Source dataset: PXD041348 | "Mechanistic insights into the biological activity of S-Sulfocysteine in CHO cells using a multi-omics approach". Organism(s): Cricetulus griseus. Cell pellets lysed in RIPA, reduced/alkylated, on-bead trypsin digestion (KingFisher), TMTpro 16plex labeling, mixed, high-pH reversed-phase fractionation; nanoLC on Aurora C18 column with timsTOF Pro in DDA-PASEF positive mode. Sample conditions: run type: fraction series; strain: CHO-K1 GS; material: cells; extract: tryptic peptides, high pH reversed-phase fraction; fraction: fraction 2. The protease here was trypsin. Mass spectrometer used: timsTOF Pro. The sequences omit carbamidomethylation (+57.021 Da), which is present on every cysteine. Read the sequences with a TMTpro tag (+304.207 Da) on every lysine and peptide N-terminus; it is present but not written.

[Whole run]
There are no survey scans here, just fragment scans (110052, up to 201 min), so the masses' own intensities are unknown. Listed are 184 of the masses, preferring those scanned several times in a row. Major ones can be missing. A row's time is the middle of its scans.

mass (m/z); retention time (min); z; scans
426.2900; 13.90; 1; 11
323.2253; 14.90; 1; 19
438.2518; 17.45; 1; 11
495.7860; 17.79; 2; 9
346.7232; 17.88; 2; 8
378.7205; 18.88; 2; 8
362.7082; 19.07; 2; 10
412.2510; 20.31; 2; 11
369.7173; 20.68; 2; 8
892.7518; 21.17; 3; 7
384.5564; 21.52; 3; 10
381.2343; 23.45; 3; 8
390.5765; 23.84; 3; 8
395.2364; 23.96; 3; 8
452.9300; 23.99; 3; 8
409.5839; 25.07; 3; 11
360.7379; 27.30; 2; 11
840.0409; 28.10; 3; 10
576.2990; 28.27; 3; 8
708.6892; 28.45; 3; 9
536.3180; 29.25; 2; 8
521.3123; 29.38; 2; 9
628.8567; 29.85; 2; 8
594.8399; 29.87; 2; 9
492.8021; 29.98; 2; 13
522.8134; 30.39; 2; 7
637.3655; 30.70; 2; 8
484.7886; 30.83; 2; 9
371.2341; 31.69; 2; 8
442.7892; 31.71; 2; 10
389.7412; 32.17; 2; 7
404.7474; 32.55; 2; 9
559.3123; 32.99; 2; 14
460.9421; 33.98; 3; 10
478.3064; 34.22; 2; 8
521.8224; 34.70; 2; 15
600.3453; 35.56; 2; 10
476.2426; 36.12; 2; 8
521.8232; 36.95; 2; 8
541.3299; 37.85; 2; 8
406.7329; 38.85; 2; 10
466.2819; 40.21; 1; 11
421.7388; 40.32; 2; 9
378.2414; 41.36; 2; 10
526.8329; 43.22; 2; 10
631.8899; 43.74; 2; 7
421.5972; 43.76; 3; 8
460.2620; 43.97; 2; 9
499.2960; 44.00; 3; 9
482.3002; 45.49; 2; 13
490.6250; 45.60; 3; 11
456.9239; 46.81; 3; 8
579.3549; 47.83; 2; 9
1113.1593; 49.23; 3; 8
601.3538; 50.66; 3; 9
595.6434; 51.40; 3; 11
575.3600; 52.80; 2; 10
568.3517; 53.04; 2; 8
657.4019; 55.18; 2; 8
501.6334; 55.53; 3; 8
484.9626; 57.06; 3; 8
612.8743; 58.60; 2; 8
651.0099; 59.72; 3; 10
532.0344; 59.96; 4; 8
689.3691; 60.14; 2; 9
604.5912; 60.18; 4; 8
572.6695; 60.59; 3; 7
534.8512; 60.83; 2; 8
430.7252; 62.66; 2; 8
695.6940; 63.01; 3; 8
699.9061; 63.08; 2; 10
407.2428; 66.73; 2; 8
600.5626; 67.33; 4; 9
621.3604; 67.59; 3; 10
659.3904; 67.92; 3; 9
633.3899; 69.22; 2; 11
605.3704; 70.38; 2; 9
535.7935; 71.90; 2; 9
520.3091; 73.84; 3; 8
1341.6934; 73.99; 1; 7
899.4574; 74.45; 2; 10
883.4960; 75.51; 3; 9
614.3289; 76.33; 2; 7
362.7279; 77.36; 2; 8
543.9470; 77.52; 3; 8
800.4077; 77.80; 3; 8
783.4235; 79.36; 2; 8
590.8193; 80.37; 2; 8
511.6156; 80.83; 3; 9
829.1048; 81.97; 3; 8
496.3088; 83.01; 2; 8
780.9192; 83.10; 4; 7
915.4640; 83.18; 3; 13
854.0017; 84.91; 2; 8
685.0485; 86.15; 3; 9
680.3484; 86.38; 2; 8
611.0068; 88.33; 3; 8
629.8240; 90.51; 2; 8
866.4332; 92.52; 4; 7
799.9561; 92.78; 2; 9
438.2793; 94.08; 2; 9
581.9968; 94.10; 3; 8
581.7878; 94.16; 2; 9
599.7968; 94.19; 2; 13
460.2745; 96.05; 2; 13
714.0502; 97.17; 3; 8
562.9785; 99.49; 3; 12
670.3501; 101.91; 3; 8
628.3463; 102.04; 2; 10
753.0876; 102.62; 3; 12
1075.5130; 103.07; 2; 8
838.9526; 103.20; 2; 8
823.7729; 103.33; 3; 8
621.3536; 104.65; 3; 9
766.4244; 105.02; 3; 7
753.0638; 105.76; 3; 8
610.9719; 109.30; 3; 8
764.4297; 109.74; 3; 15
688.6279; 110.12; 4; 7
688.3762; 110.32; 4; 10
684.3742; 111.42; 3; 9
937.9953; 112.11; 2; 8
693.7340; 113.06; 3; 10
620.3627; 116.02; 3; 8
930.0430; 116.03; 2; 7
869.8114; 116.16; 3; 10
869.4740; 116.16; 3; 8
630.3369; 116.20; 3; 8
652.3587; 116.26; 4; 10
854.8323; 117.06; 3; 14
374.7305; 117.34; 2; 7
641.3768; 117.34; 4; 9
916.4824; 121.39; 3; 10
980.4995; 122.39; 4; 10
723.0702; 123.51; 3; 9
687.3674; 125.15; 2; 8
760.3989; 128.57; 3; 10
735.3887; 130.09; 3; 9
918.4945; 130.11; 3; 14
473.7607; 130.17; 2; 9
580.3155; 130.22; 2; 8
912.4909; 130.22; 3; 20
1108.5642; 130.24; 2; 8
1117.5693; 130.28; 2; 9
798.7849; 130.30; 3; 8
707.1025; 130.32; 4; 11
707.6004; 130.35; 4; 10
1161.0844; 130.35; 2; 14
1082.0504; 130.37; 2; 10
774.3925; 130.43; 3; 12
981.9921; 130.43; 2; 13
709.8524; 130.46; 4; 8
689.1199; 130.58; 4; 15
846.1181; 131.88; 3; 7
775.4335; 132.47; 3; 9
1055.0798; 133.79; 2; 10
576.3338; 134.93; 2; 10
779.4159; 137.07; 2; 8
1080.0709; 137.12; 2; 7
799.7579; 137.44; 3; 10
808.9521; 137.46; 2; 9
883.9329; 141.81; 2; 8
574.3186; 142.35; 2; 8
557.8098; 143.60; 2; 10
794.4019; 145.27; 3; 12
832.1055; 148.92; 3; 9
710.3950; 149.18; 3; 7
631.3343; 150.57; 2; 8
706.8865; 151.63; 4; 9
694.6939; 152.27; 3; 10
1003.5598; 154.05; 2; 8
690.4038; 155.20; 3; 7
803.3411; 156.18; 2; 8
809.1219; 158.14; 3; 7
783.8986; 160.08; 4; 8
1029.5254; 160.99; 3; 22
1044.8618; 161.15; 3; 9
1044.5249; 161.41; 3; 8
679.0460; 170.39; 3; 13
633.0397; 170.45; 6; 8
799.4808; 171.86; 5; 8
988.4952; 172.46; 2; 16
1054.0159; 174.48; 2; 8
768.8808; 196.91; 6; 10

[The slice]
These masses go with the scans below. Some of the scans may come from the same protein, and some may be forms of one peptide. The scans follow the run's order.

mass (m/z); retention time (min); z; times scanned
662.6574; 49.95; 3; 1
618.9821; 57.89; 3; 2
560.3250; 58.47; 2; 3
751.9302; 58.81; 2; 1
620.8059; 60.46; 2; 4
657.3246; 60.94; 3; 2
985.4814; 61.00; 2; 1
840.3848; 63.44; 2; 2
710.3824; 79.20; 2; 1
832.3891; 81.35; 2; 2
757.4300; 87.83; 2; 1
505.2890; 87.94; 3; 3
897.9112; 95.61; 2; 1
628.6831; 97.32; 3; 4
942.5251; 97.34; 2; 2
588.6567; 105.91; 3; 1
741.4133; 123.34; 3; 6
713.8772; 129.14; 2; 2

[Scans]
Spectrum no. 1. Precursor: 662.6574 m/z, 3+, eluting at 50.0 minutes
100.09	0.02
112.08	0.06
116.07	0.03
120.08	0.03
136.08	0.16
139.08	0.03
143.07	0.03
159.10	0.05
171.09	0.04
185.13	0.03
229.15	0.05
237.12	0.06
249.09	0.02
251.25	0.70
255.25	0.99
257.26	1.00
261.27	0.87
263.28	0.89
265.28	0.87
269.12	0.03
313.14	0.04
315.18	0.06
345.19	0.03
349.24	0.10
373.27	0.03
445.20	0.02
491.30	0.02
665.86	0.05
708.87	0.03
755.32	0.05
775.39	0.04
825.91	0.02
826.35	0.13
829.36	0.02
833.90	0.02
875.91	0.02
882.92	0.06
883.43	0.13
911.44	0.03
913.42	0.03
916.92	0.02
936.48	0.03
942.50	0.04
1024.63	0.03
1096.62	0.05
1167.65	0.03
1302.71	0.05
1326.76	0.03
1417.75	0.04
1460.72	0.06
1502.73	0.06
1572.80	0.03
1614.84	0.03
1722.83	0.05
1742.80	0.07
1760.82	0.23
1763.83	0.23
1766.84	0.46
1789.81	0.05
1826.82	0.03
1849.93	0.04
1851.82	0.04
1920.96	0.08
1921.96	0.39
Call: DKEDAYSCSM(ox)R, probability 90%
From: Leucine-rich PPR motif-containing protein, mitochondrial (Lrpprc, G3GV47)
Annotation:
mz,ion
491.30,b3++
1096.62,b4
1167.65,b5
665.86,b6++
1417.75,b7
345.19,y3-CH4SO
826.35,y7-CH4SO
1502.73,y10-CH4SO
136.08,immonium Y

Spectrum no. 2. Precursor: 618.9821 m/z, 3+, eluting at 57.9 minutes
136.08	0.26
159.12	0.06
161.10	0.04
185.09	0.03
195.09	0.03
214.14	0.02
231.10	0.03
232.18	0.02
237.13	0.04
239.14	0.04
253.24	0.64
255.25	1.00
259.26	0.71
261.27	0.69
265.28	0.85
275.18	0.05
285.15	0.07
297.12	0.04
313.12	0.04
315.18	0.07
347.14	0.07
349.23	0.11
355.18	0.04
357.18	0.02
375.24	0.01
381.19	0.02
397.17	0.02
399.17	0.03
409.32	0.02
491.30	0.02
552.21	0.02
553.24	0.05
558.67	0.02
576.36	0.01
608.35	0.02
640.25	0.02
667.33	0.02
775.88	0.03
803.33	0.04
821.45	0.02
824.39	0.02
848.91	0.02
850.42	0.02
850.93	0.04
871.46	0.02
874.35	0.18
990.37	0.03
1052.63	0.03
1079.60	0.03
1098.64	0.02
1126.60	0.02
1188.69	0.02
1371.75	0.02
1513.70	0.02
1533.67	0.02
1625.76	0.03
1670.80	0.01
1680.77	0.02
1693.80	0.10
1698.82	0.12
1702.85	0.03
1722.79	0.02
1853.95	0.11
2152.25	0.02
Call: KEDAYSCSMR, probability 45%; alternatively something else, probability 55%
From: Leucine-rich PPR motif-containing protein, mitochondrial (Lrpprc, G3GV47), if the peptide is right
Annotation:
mz,ion
640.25,y5
803.33,y6
874.35,y7
491.30,b3++
1052.63,b4
608.35,b5++
136.08,immonium Y

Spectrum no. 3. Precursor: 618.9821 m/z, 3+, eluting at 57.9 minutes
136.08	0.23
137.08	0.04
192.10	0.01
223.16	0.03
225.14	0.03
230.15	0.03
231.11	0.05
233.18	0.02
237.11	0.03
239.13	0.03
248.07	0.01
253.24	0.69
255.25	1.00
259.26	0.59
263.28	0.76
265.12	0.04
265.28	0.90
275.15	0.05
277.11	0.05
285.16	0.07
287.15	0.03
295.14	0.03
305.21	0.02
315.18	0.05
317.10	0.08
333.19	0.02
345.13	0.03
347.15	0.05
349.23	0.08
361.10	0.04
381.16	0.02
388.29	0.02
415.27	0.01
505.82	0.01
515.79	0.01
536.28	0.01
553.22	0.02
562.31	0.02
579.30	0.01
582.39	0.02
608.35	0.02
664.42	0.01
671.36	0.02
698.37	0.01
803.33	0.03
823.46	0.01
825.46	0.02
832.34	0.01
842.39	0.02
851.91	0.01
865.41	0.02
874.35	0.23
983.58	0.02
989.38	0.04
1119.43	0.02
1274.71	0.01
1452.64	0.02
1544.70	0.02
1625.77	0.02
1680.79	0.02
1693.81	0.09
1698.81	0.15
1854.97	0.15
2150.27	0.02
Call: KEDAYSCSMR, probability 80%; alternatively something else, probability 20%
From: Leucine-rich PPR motif-containing protein, mitochondrial (Lrpprc, G3GV47), if the peptide is right
Annotation:
mz,ion
553.22,y4
803.33,y6
874.35,y7
989.38,y8
608.35,b5++
1680.79,b9
136.08,immonium Y
305.21,whole tag
137.08,immonium Y isotope

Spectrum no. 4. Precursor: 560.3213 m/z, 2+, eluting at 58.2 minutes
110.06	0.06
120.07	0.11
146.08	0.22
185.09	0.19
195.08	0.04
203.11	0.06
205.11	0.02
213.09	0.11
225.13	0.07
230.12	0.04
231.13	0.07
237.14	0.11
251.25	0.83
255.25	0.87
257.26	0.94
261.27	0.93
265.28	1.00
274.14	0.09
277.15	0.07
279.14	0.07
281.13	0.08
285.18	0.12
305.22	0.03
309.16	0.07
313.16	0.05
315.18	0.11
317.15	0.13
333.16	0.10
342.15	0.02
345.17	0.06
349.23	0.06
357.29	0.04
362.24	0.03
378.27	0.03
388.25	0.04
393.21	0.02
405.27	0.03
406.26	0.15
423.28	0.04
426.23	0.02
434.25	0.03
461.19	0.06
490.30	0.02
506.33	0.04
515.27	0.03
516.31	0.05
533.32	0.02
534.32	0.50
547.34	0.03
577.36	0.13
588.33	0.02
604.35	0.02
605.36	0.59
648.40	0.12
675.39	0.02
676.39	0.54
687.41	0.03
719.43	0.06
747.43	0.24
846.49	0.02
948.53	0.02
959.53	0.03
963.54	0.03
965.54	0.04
Call: TQAAAVAT(-h2o)T, probability 45%; alternatively TQAAAVATT(-h2o), probability 45%
Positional isomers that this scan does not fully resolve.
From: Small ribosomal subunit protein uS5 (Rps2, G3HBP8)
Annotation, taking the likeliest candidate:
mz,ion
274.14,y3
406.26,b1
534.32,b2
605.36,b3
676.39,b4
747.43,b5
846.49,b6
185.09,y2-H2O
426.23,y5-H2O
516.31,b2-H2O
588.33,b3-NH3
378.27,a1
506.33,a2
577.36,a3
648.40,a4
719.43,a5
305.22,whole tag

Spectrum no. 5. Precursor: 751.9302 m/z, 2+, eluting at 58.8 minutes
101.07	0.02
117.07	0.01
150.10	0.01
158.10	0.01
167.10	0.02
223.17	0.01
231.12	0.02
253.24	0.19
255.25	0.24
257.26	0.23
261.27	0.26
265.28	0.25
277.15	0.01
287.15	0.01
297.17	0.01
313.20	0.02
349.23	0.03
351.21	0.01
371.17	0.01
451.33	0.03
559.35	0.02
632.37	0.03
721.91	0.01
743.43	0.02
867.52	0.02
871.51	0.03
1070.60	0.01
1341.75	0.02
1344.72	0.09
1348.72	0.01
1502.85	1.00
Call: QQAPSQVAITR, probability 55%; alternatively something else, probability 45%
From: Leucine-rich PPR motif-containing protein, mitochondrial (Lrpprc, G3GV47), if the peptide is right
Annotation:
mz,ion
559.35,y5
871.51,y8
1070.60,y10
632.37,b3
743.43,precursor-NH3++
1502.85,precursor
101.07,immonium Q

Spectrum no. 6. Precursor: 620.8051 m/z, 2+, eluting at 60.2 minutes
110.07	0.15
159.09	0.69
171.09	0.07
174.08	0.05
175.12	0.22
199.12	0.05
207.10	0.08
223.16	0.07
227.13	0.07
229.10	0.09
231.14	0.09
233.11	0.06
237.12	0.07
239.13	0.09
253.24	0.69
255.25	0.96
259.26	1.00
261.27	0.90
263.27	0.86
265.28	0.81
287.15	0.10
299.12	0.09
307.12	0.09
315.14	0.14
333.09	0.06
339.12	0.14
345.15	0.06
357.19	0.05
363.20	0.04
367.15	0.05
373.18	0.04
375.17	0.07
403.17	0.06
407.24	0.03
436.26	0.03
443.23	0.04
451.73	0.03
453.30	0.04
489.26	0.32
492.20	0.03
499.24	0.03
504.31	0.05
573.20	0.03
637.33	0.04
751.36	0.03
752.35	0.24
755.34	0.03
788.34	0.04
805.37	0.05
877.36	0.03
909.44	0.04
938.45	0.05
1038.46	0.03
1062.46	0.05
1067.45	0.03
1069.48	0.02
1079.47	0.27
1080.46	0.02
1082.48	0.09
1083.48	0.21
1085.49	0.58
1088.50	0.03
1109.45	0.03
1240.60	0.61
Call: MNSDWQR, probability 90%
From: Leucine-rich PPR motif-containing protein, mitochondrial (Lrpprc, G3GV47)
Annotation:
mz,ion
175.12,y1
489.26,y3
805.37,y6
436.26,b1
637.33,b3
752.35,b4
938.45,b5
788.34,y6-NH3
1240.60,precursor
159.09,immonium W

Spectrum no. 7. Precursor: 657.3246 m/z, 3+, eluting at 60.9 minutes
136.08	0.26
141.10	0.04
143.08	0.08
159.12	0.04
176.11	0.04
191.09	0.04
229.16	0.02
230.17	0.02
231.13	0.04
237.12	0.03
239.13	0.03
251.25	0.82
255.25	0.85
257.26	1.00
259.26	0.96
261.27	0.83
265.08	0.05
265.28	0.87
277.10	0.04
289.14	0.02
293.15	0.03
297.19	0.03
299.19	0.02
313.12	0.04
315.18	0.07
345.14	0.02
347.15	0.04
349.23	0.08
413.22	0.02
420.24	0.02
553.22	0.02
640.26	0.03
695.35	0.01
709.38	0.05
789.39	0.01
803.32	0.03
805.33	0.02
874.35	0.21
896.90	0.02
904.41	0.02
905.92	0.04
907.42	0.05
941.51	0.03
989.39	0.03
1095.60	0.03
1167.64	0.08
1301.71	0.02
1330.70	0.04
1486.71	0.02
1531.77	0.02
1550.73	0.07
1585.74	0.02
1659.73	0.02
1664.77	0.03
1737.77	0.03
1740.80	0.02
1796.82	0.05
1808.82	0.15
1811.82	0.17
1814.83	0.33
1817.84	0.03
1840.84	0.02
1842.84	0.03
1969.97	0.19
Call: DKEDAYSCSMR, probability 90%
From: Leucine-rich PPR motif-containing protein, mitochondrial (Lrpprc, G3GV47)
Annotation:
mz,ion
553.22,y4
640.26,y5
803.32,y6
874.35,y7
989.39,y8
1550.73,y10
420.24,b1
1167.64,b5
1330.70,b6
709.38,b7++
789.39,b8++
136.08,immonium Y

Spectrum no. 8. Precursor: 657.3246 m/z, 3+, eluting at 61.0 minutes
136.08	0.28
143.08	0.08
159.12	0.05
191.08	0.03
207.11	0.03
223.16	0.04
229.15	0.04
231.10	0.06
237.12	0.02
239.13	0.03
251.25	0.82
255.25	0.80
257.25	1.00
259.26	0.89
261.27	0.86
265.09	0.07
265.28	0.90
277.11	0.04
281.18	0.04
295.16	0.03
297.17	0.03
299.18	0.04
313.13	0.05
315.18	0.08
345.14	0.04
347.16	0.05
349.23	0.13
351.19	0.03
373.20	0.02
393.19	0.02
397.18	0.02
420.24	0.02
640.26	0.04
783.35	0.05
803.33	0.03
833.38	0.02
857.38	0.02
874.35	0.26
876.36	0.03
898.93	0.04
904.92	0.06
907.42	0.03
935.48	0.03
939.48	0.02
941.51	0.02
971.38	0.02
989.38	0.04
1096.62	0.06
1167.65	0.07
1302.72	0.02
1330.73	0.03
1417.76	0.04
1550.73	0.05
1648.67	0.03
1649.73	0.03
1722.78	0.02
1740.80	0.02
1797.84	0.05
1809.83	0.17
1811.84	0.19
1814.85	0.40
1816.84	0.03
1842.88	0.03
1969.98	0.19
The same precursor as scan 7 and at about the same time. The peaks in common include that scan's b5, y5, y6, y7, y8 and y10.
Call: DKEDAYSCSMR, probability 90%
From: Leucine-rich PPR motif-containing protein, mitochondrial (Lrpprc, G3GV47)
Annotation:
mz,ion
393.19,y3
640.26,y5
803.33,y6
874.35,y7
989.38,y8
1550.73,y10
1096.62,b4
1167.65,b5
1417.76,b7
971.38,y8-H2O
136.08,immonium Y

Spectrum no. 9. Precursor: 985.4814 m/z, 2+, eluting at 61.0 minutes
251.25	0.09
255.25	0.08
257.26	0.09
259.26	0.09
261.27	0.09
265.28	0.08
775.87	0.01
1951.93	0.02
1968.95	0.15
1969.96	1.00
Call: DKEDAYSCSMR, probability 60%; alternatively something else, probability 40%
From: Leucine-rich PPR motif-containing protein, mitochondrial (Lrpprc, G3GV47), if the peptide is right
Annotation:
mz,ion
775.87,y10++
1969.96,precursor

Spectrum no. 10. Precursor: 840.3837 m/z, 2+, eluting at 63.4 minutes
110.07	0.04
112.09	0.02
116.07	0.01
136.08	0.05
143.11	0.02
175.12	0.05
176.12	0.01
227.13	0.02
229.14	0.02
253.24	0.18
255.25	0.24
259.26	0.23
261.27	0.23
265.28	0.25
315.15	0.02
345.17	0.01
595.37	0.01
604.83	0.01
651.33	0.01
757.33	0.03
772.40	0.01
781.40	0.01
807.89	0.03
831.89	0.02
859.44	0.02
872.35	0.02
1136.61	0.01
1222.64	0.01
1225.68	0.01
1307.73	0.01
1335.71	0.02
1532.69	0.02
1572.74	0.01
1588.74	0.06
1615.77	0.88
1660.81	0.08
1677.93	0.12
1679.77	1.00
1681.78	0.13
Call: M(ox)AGIDDCYTSAR, probability 90%
From: Small ribosomal subunit protein uS5 (Rps2, G3HBP8)
Annotation:
mz,ion
175.12,y1
757.33,y6
872.35,y7
859.44,b6-CH4SO
1679.77,precursor
112.09,immonium R-NH3
136.08,immonium Y

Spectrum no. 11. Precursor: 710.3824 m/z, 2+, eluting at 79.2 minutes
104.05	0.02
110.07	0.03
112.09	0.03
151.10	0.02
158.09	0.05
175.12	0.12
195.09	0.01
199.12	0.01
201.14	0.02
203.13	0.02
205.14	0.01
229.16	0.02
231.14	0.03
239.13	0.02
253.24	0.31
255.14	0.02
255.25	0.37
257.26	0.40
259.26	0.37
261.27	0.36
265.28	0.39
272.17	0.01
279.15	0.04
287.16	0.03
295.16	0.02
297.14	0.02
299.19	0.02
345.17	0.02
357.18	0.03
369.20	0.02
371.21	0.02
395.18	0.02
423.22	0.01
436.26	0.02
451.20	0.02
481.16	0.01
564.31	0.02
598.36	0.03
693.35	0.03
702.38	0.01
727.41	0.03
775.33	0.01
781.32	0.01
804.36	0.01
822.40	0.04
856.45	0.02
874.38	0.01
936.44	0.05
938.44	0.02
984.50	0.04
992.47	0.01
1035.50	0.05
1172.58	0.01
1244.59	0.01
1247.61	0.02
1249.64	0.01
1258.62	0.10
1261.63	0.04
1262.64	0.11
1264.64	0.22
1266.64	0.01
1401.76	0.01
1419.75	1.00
Call: MQEENVIPR, probability 90%
From: Leucine-rich PPR motif-containing protein, mitochondrial (Lrpprc, G3GV47)
Annotation:
mz,ion
175.12,y1
272.17,y2
598.36,y5
727.41,y6
856.45,y7
984.50,y8
436.26,b1
564.31,b2
693.35,b3
822.40,b4
936.44,b5
1035.50,b6
158.09,y1-NH3
255.14,y2-NH3
1419.75,precursor
104.05,immonium M
112.09,immonium R-NH3

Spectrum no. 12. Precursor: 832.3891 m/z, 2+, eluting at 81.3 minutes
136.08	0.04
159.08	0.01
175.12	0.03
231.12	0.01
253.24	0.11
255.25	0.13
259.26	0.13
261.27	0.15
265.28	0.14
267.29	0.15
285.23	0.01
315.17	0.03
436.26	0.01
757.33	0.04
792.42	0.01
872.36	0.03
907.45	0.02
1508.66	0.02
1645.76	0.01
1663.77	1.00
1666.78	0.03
Relative to scan 10, this peptide measures about 15.99 Da lighter. Recurring here: that scan's y1, y6 and y7.
Call: MAGIDDCYTSAR, probability 90%
From: Small ribosomal subunit protein uS5 (Rps2, G3HBP8)
Annotation:
mz,ion
175.12,y1
757.33,y6
872.36,y7
436.26,b1
792.42,b5
907.45,b6
315.17,y3-H2O
1663.77,precursor
136.08,immonium Y

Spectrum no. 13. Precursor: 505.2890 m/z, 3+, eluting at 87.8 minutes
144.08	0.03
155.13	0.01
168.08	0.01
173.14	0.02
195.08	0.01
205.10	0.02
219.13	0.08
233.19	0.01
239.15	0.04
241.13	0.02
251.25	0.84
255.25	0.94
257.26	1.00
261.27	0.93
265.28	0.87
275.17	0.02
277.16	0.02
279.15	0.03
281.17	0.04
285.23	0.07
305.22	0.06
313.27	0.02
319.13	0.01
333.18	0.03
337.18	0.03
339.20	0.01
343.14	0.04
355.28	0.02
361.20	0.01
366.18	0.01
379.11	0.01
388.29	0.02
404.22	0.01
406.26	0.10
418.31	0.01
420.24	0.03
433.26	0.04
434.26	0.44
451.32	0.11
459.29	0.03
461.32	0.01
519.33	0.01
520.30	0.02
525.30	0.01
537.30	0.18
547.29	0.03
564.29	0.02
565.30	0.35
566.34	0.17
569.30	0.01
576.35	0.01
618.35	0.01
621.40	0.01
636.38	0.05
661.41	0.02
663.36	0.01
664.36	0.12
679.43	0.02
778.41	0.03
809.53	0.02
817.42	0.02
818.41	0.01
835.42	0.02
Call: EMVNGLDK, probability 99%
From: Leucine-rich PPR motif-containing protein, mitochondrial (Lrpprc, G3GV47)
Annotation:
mz,ion
451.32,y1
566.34,y2
679.43,y3
434.26,b1
565.30,b2
664.36,b3
778.41,b4
835.42,b5
275.17,y2-NH3++
547.29,b2-H2O
817.42,b5-H2O
818.41,b5-NH3
406.26,a1
537.30,a2
636.38,a3

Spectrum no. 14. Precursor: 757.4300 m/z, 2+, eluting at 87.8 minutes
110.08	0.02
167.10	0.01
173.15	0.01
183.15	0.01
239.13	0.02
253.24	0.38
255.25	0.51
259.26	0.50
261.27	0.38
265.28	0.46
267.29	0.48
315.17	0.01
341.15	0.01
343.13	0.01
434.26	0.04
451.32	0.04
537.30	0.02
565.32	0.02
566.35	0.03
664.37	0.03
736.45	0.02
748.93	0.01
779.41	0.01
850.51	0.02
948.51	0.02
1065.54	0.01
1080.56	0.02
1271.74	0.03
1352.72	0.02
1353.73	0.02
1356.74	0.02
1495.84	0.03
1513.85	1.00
The same neutral mass as scan 13, in a different charge state and at about the same time. Recurring here: that scan's b1, b3, y1 and y2.
Call: EMVNGLDK, probability 90%
From: Leucine-rich PPR motif-containing protein, mitochondrial (Lrpprc, G3GV47)
Annotation:
mz,ion
451.32,y1
566.35,y2
736.45,y4
850.51,y5
434.26,b1
664.37,b3
948.51,b6
537.30,a2
748.93,precursor-NH3++
1513.85,precursor

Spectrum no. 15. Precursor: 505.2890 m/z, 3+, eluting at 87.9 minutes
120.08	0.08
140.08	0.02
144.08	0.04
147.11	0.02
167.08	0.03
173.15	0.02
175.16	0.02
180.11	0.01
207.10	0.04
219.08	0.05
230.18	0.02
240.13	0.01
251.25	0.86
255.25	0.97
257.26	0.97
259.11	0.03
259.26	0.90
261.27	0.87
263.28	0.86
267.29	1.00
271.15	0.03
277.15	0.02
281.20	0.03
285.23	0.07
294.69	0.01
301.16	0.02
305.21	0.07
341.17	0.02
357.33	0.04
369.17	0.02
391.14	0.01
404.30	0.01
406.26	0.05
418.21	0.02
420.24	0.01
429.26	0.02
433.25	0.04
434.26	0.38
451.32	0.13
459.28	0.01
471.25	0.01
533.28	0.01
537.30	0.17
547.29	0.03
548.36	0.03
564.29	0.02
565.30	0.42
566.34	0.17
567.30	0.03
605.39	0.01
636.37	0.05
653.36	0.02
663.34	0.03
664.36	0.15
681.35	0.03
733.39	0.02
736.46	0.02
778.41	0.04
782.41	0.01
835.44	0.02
The same precursor as scan 13 and at about the same time. Shared peaks include that scan's b1, b2, b3, b4, b5, y1 and y2.
Call: EMVNGLDK, probability 99%
From: Leucine-rich PPR motif-containing protein, mitochondrial (Lrpprc, G3GV47)
Annotation:
mz,ion
451.32,y1
566.34,y2
736.46,y4
434.26,b1
565.30,b2
664.36,b3
778.41,b4
835.44,b5
547.29,b2-H2O
406.26,a1
537.30,a2
636.37,a3
305.21,whole tag

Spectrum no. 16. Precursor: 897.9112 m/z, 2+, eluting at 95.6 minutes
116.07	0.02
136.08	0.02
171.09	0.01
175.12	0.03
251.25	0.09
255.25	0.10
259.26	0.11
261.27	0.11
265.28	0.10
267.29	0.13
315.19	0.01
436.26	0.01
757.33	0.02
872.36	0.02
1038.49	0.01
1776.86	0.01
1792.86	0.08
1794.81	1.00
Against scan 12, this peptide measures about 131.04 Da heavier. Shared peaks include that scan's b1, y1, y6 and y7. Moved by the same mass: scan 12's b6 to 1038.49 (b7 here).
Call: MMAGIDDCYTSAR, probability 90%
From: Small ribosomal subunit protein uS5 (Rps2, G3HBP8)
Annotation:
mz,ion
175.12,y1
757.33,y6
872.36,y7
436.26,b1
1038.49,b7
1794.81,precursor
136.08,immonium Y

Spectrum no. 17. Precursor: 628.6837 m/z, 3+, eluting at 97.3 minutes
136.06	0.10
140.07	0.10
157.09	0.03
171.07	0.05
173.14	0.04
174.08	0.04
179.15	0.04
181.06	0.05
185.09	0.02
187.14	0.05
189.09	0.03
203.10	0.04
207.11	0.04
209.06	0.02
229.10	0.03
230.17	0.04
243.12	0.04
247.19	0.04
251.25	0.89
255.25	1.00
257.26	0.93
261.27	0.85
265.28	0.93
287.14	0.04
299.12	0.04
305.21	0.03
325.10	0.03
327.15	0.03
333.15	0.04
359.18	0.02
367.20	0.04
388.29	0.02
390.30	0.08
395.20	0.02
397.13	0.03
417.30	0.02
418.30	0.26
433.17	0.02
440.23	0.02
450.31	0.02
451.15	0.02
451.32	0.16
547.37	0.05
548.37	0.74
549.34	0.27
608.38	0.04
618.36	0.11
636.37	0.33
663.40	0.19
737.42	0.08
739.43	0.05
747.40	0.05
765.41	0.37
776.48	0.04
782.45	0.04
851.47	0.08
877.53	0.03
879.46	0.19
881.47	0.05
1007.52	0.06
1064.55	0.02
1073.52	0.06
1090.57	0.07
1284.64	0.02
Call: LMSENQTIDPK, probability 99%
From: Leucine-rich PPR motif-containing protein, mitochondrial (Lrpprc, G3GV47)
Annotation:
mz,ion
451.32,y1
548.37,y2
663.40,y3
776.48,y4
877.53,y5
418.30,b1
549.34,b2
636.37,b3
765.41,b4
879.46,b5
1007.52,b6
618.36,b3-H2O
747.40,b4-H2O
390.30,a1
608.38,a3
737.42,a4
305.21,whole tag

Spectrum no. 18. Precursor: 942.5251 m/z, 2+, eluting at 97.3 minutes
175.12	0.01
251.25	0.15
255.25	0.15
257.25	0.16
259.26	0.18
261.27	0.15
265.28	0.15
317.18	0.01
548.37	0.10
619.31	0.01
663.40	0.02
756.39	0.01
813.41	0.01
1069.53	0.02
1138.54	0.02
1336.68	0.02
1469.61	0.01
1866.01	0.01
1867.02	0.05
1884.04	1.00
Call: LMSENQTIDPK, probability 60%; alternatively something else, probability 40%
From: Leucine-rich PPR motif-containing protein, mitochondrial (Lrpprc, G3GV47), if the peptide is right
Annotation:
mz,ion
548.37,y2
663.40,y3
1336.68,b9
1884.04,precursor

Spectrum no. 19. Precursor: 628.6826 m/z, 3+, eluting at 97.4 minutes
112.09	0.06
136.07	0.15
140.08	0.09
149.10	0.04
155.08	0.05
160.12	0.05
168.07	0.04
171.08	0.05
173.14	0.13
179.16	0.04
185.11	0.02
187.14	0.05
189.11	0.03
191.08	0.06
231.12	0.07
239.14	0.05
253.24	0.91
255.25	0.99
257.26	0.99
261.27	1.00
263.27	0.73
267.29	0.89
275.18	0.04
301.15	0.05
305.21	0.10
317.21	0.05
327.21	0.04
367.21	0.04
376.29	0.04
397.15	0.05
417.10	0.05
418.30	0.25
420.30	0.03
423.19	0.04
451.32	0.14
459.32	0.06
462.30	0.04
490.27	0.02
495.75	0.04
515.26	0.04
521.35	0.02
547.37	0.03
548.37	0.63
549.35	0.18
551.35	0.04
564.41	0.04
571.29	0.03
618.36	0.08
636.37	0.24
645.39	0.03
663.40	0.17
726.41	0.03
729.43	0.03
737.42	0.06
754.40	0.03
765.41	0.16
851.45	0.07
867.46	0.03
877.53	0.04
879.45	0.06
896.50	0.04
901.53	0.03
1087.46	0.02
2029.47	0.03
Same precursor as scan 17 and at about the same time. Shared peaks include that scan's b1, b3, b4, b5, y1, y2, y3 and y5.
Call: LMSENQTIDPK, probability 99%
From: Leucine-rich PPR motif-containing protein, mitochondrial (Lrpprc, G3GV47)
Annotation:
mz,ion
451.32,y1
548.37,y2
663.40,y3
877.53,y5
418.30,b1
636.37,b3
765.41,b4
879.45,b5
645.39,y3-H2O
618.36,b3-H2O
737.42,a4
851.45,a5

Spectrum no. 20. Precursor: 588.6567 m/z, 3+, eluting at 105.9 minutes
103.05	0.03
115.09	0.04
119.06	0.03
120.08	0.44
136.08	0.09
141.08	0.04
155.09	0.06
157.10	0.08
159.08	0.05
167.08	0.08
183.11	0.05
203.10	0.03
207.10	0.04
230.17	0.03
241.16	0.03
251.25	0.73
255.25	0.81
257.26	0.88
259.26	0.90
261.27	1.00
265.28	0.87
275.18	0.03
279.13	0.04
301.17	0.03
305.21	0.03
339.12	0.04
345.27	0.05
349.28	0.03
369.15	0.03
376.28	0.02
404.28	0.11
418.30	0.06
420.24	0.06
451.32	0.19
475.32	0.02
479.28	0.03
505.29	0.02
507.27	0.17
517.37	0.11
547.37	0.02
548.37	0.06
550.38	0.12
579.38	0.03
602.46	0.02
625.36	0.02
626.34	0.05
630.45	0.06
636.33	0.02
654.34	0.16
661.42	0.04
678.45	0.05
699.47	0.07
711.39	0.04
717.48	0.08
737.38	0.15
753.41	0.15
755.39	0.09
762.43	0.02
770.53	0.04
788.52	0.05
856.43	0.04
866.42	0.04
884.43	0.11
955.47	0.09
Call: DSFTEAMQVK, probability 99%
From: Leucine-rich PPR motif-containing protein, mitochondrial (Lrpprc, G3GV47)
Annotation:
mz,ion
451.32,y1
550.38,y2
678.45,y3
505.29,y6++
420.24,b1
507.27,b2
654.34,b3
755.39,b4
884.43,b5
955.47,b6
661.42,y3-NH3
636.33,b3-H2O
737.38,b4-H2O
866.42,b5-H2O
479.28,a2
626.34,a3
856.43,a5
120.08,immonium F
305.21,whole tag

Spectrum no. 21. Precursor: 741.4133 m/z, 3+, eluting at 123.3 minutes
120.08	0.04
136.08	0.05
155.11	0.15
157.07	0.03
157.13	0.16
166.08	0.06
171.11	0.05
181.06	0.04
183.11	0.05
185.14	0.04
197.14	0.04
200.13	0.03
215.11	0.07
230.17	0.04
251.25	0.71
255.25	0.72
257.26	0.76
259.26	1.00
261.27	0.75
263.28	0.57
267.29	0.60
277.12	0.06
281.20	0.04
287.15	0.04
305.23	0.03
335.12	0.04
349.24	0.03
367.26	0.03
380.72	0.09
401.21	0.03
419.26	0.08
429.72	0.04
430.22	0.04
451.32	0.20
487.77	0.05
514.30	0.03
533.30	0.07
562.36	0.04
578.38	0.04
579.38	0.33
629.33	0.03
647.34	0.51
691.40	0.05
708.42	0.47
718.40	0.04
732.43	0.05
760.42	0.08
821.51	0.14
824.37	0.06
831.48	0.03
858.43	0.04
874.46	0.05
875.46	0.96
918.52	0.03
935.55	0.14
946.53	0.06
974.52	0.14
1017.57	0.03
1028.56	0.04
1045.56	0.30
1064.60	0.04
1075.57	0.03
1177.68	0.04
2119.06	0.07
Call: NNNIDVAIENIEQK, probability 99%
From: Leucine-rich PPR motif-containing protein, mitochondrial (Lrpprc, G3GV47)
Annotation:
mz,ion
451.32,y1
579.38,y2
708.42,y3
821.51,y4
935.55,y5
1064.60,y6
1177.68,y7
419.26,b1
533.30,b2
647.34,b3
760.42,b4
875.46,b5
974.52,b6
1045.56,b7
562.36,y2-NH3
691.40,y3-NH3
918.52,y5-NH3
629.33,b3-H2O
858.43,b5-NH3
732.43,a4
946.53,a6
1017.57,a7

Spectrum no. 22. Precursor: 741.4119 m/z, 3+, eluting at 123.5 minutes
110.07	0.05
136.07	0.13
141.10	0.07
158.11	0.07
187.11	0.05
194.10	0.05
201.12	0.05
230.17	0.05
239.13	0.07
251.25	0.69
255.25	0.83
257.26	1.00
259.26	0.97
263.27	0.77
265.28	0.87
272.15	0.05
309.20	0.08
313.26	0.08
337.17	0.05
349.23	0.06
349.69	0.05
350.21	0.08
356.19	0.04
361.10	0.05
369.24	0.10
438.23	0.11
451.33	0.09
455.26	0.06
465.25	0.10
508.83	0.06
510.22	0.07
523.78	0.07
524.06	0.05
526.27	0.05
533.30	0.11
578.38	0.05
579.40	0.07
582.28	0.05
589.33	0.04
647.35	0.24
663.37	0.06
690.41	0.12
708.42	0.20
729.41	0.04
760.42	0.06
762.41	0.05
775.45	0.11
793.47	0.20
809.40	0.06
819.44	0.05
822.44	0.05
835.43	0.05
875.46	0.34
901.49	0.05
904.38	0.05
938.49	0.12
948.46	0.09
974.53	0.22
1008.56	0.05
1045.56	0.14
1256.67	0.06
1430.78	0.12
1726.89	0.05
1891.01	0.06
The same precursor as scan 21 and at about the same time. Shared peaks include that scan's b2, b3, b4, b5, b6, b7 and y3.
Call: NNNIDVAIENIEQK, probability 90%
From: Leucine-rich PPR motif-containing protein, mitochondrial (Lrpprc, G3GV47)
Annotation:
mz,ion
708.42,y3
533.30,b2
647.35,b3
760.42,b4
875.46,b5
974.53,b6
1045.56,b7
690.41,y3-H2O

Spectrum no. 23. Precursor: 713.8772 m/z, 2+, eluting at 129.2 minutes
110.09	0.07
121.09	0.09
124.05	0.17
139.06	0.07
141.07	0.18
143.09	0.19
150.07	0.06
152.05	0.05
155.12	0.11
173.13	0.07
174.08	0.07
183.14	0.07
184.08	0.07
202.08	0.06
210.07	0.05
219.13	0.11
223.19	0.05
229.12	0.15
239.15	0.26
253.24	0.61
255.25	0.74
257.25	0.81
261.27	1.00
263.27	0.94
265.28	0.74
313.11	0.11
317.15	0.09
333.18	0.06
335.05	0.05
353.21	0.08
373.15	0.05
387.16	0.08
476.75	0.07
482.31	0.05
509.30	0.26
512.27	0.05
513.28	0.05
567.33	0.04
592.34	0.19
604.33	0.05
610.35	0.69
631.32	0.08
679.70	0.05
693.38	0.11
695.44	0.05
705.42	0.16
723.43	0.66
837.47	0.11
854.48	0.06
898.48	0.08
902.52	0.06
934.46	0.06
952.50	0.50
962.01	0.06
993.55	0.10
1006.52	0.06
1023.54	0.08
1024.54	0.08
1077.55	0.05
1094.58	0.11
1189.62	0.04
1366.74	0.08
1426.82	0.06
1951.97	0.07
Call: GFTLNDAANSL, probability 99%
From: Leucine-rich PPR motif-containing protein, mitochondrial (Lrpprc, G3GV47)
Annotation:
mz,ion
333.18,y3
509.30,b2
610.35,b3
723.43,b4
837.47,b5
952.50,b6
1023.54,b7
1094.58,b8
592.34,b3-H2O
705.42,b4-H2O
1006.52,b7-NH3
1077.55,b8-NH3
695.44,a4
1024.54,b7 isotope

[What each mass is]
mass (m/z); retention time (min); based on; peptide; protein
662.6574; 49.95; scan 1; DKEDAYSCSM(ox)R; Lrpprc
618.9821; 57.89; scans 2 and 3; KEDAYSCSMR (uncertain); Lrpprc, if the peptide is right
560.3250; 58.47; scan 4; TQAAAVAT(-h2o)T (site uncertain); Rps2
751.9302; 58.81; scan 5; QQAPSQVAITR (uncertain); Lrpprc, if the peptide is right
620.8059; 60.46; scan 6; MNSDWQR; Lrpprc
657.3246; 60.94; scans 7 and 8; DKEDAYSCSMR; Lrpprc
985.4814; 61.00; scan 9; DKEDAYSCSMR (uncertain); Lrpprc, if the peptide is right
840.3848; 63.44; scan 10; M(ox)AGIDDCYTSAR; Rps2
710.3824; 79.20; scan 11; MQEENVIPR; Lrpprc
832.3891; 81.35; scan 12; MAGIDDCYTSAR; Rps2
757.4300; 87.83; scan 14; EMVNGLDK; Lrpprc
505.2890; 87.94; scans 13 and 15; EMVNGLDK; Lrpprc
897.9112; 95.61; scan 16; MMAGIDDCYTSAR; Rps2
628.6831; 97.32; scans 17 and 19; LMSENQTIDPK; Lrpprc
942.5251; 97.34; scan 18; LMSENQTIDPK (uncertain); Lrpprc, if the peptide is right
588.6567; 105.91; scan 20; DSFTEAMQVK; Lrpprc
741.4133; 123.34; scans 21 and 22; NNNIDVAIENIEQK; Lrpprc
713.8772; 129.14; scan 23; GFTLNDAANSL; Lrpprc

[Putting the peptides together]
- Scans 1, 6, 7, 8, 11, 13, 14, 15, 17, 19, 20, 21, 22 and 23: 8 peptides of Leucine-rich PPR motif-containing protein, mitochondrial (Lrpprc, G3GV47). These scans cover residues 966-972, 980-988, 1080-1089, 1098-1108, 1162-1169, 1188-1212 and 1314-1324 of its 1392 residues. Scans 2, 3, 5, 9 and 18 may belong here too.
- Scans 4, 10, 12 and 16: 3 peptides of Small ribosomal subunit protein uS5 (Rps2, G3HBP8). These scans cover residues 215-227 and 285-293 of its 293 residues.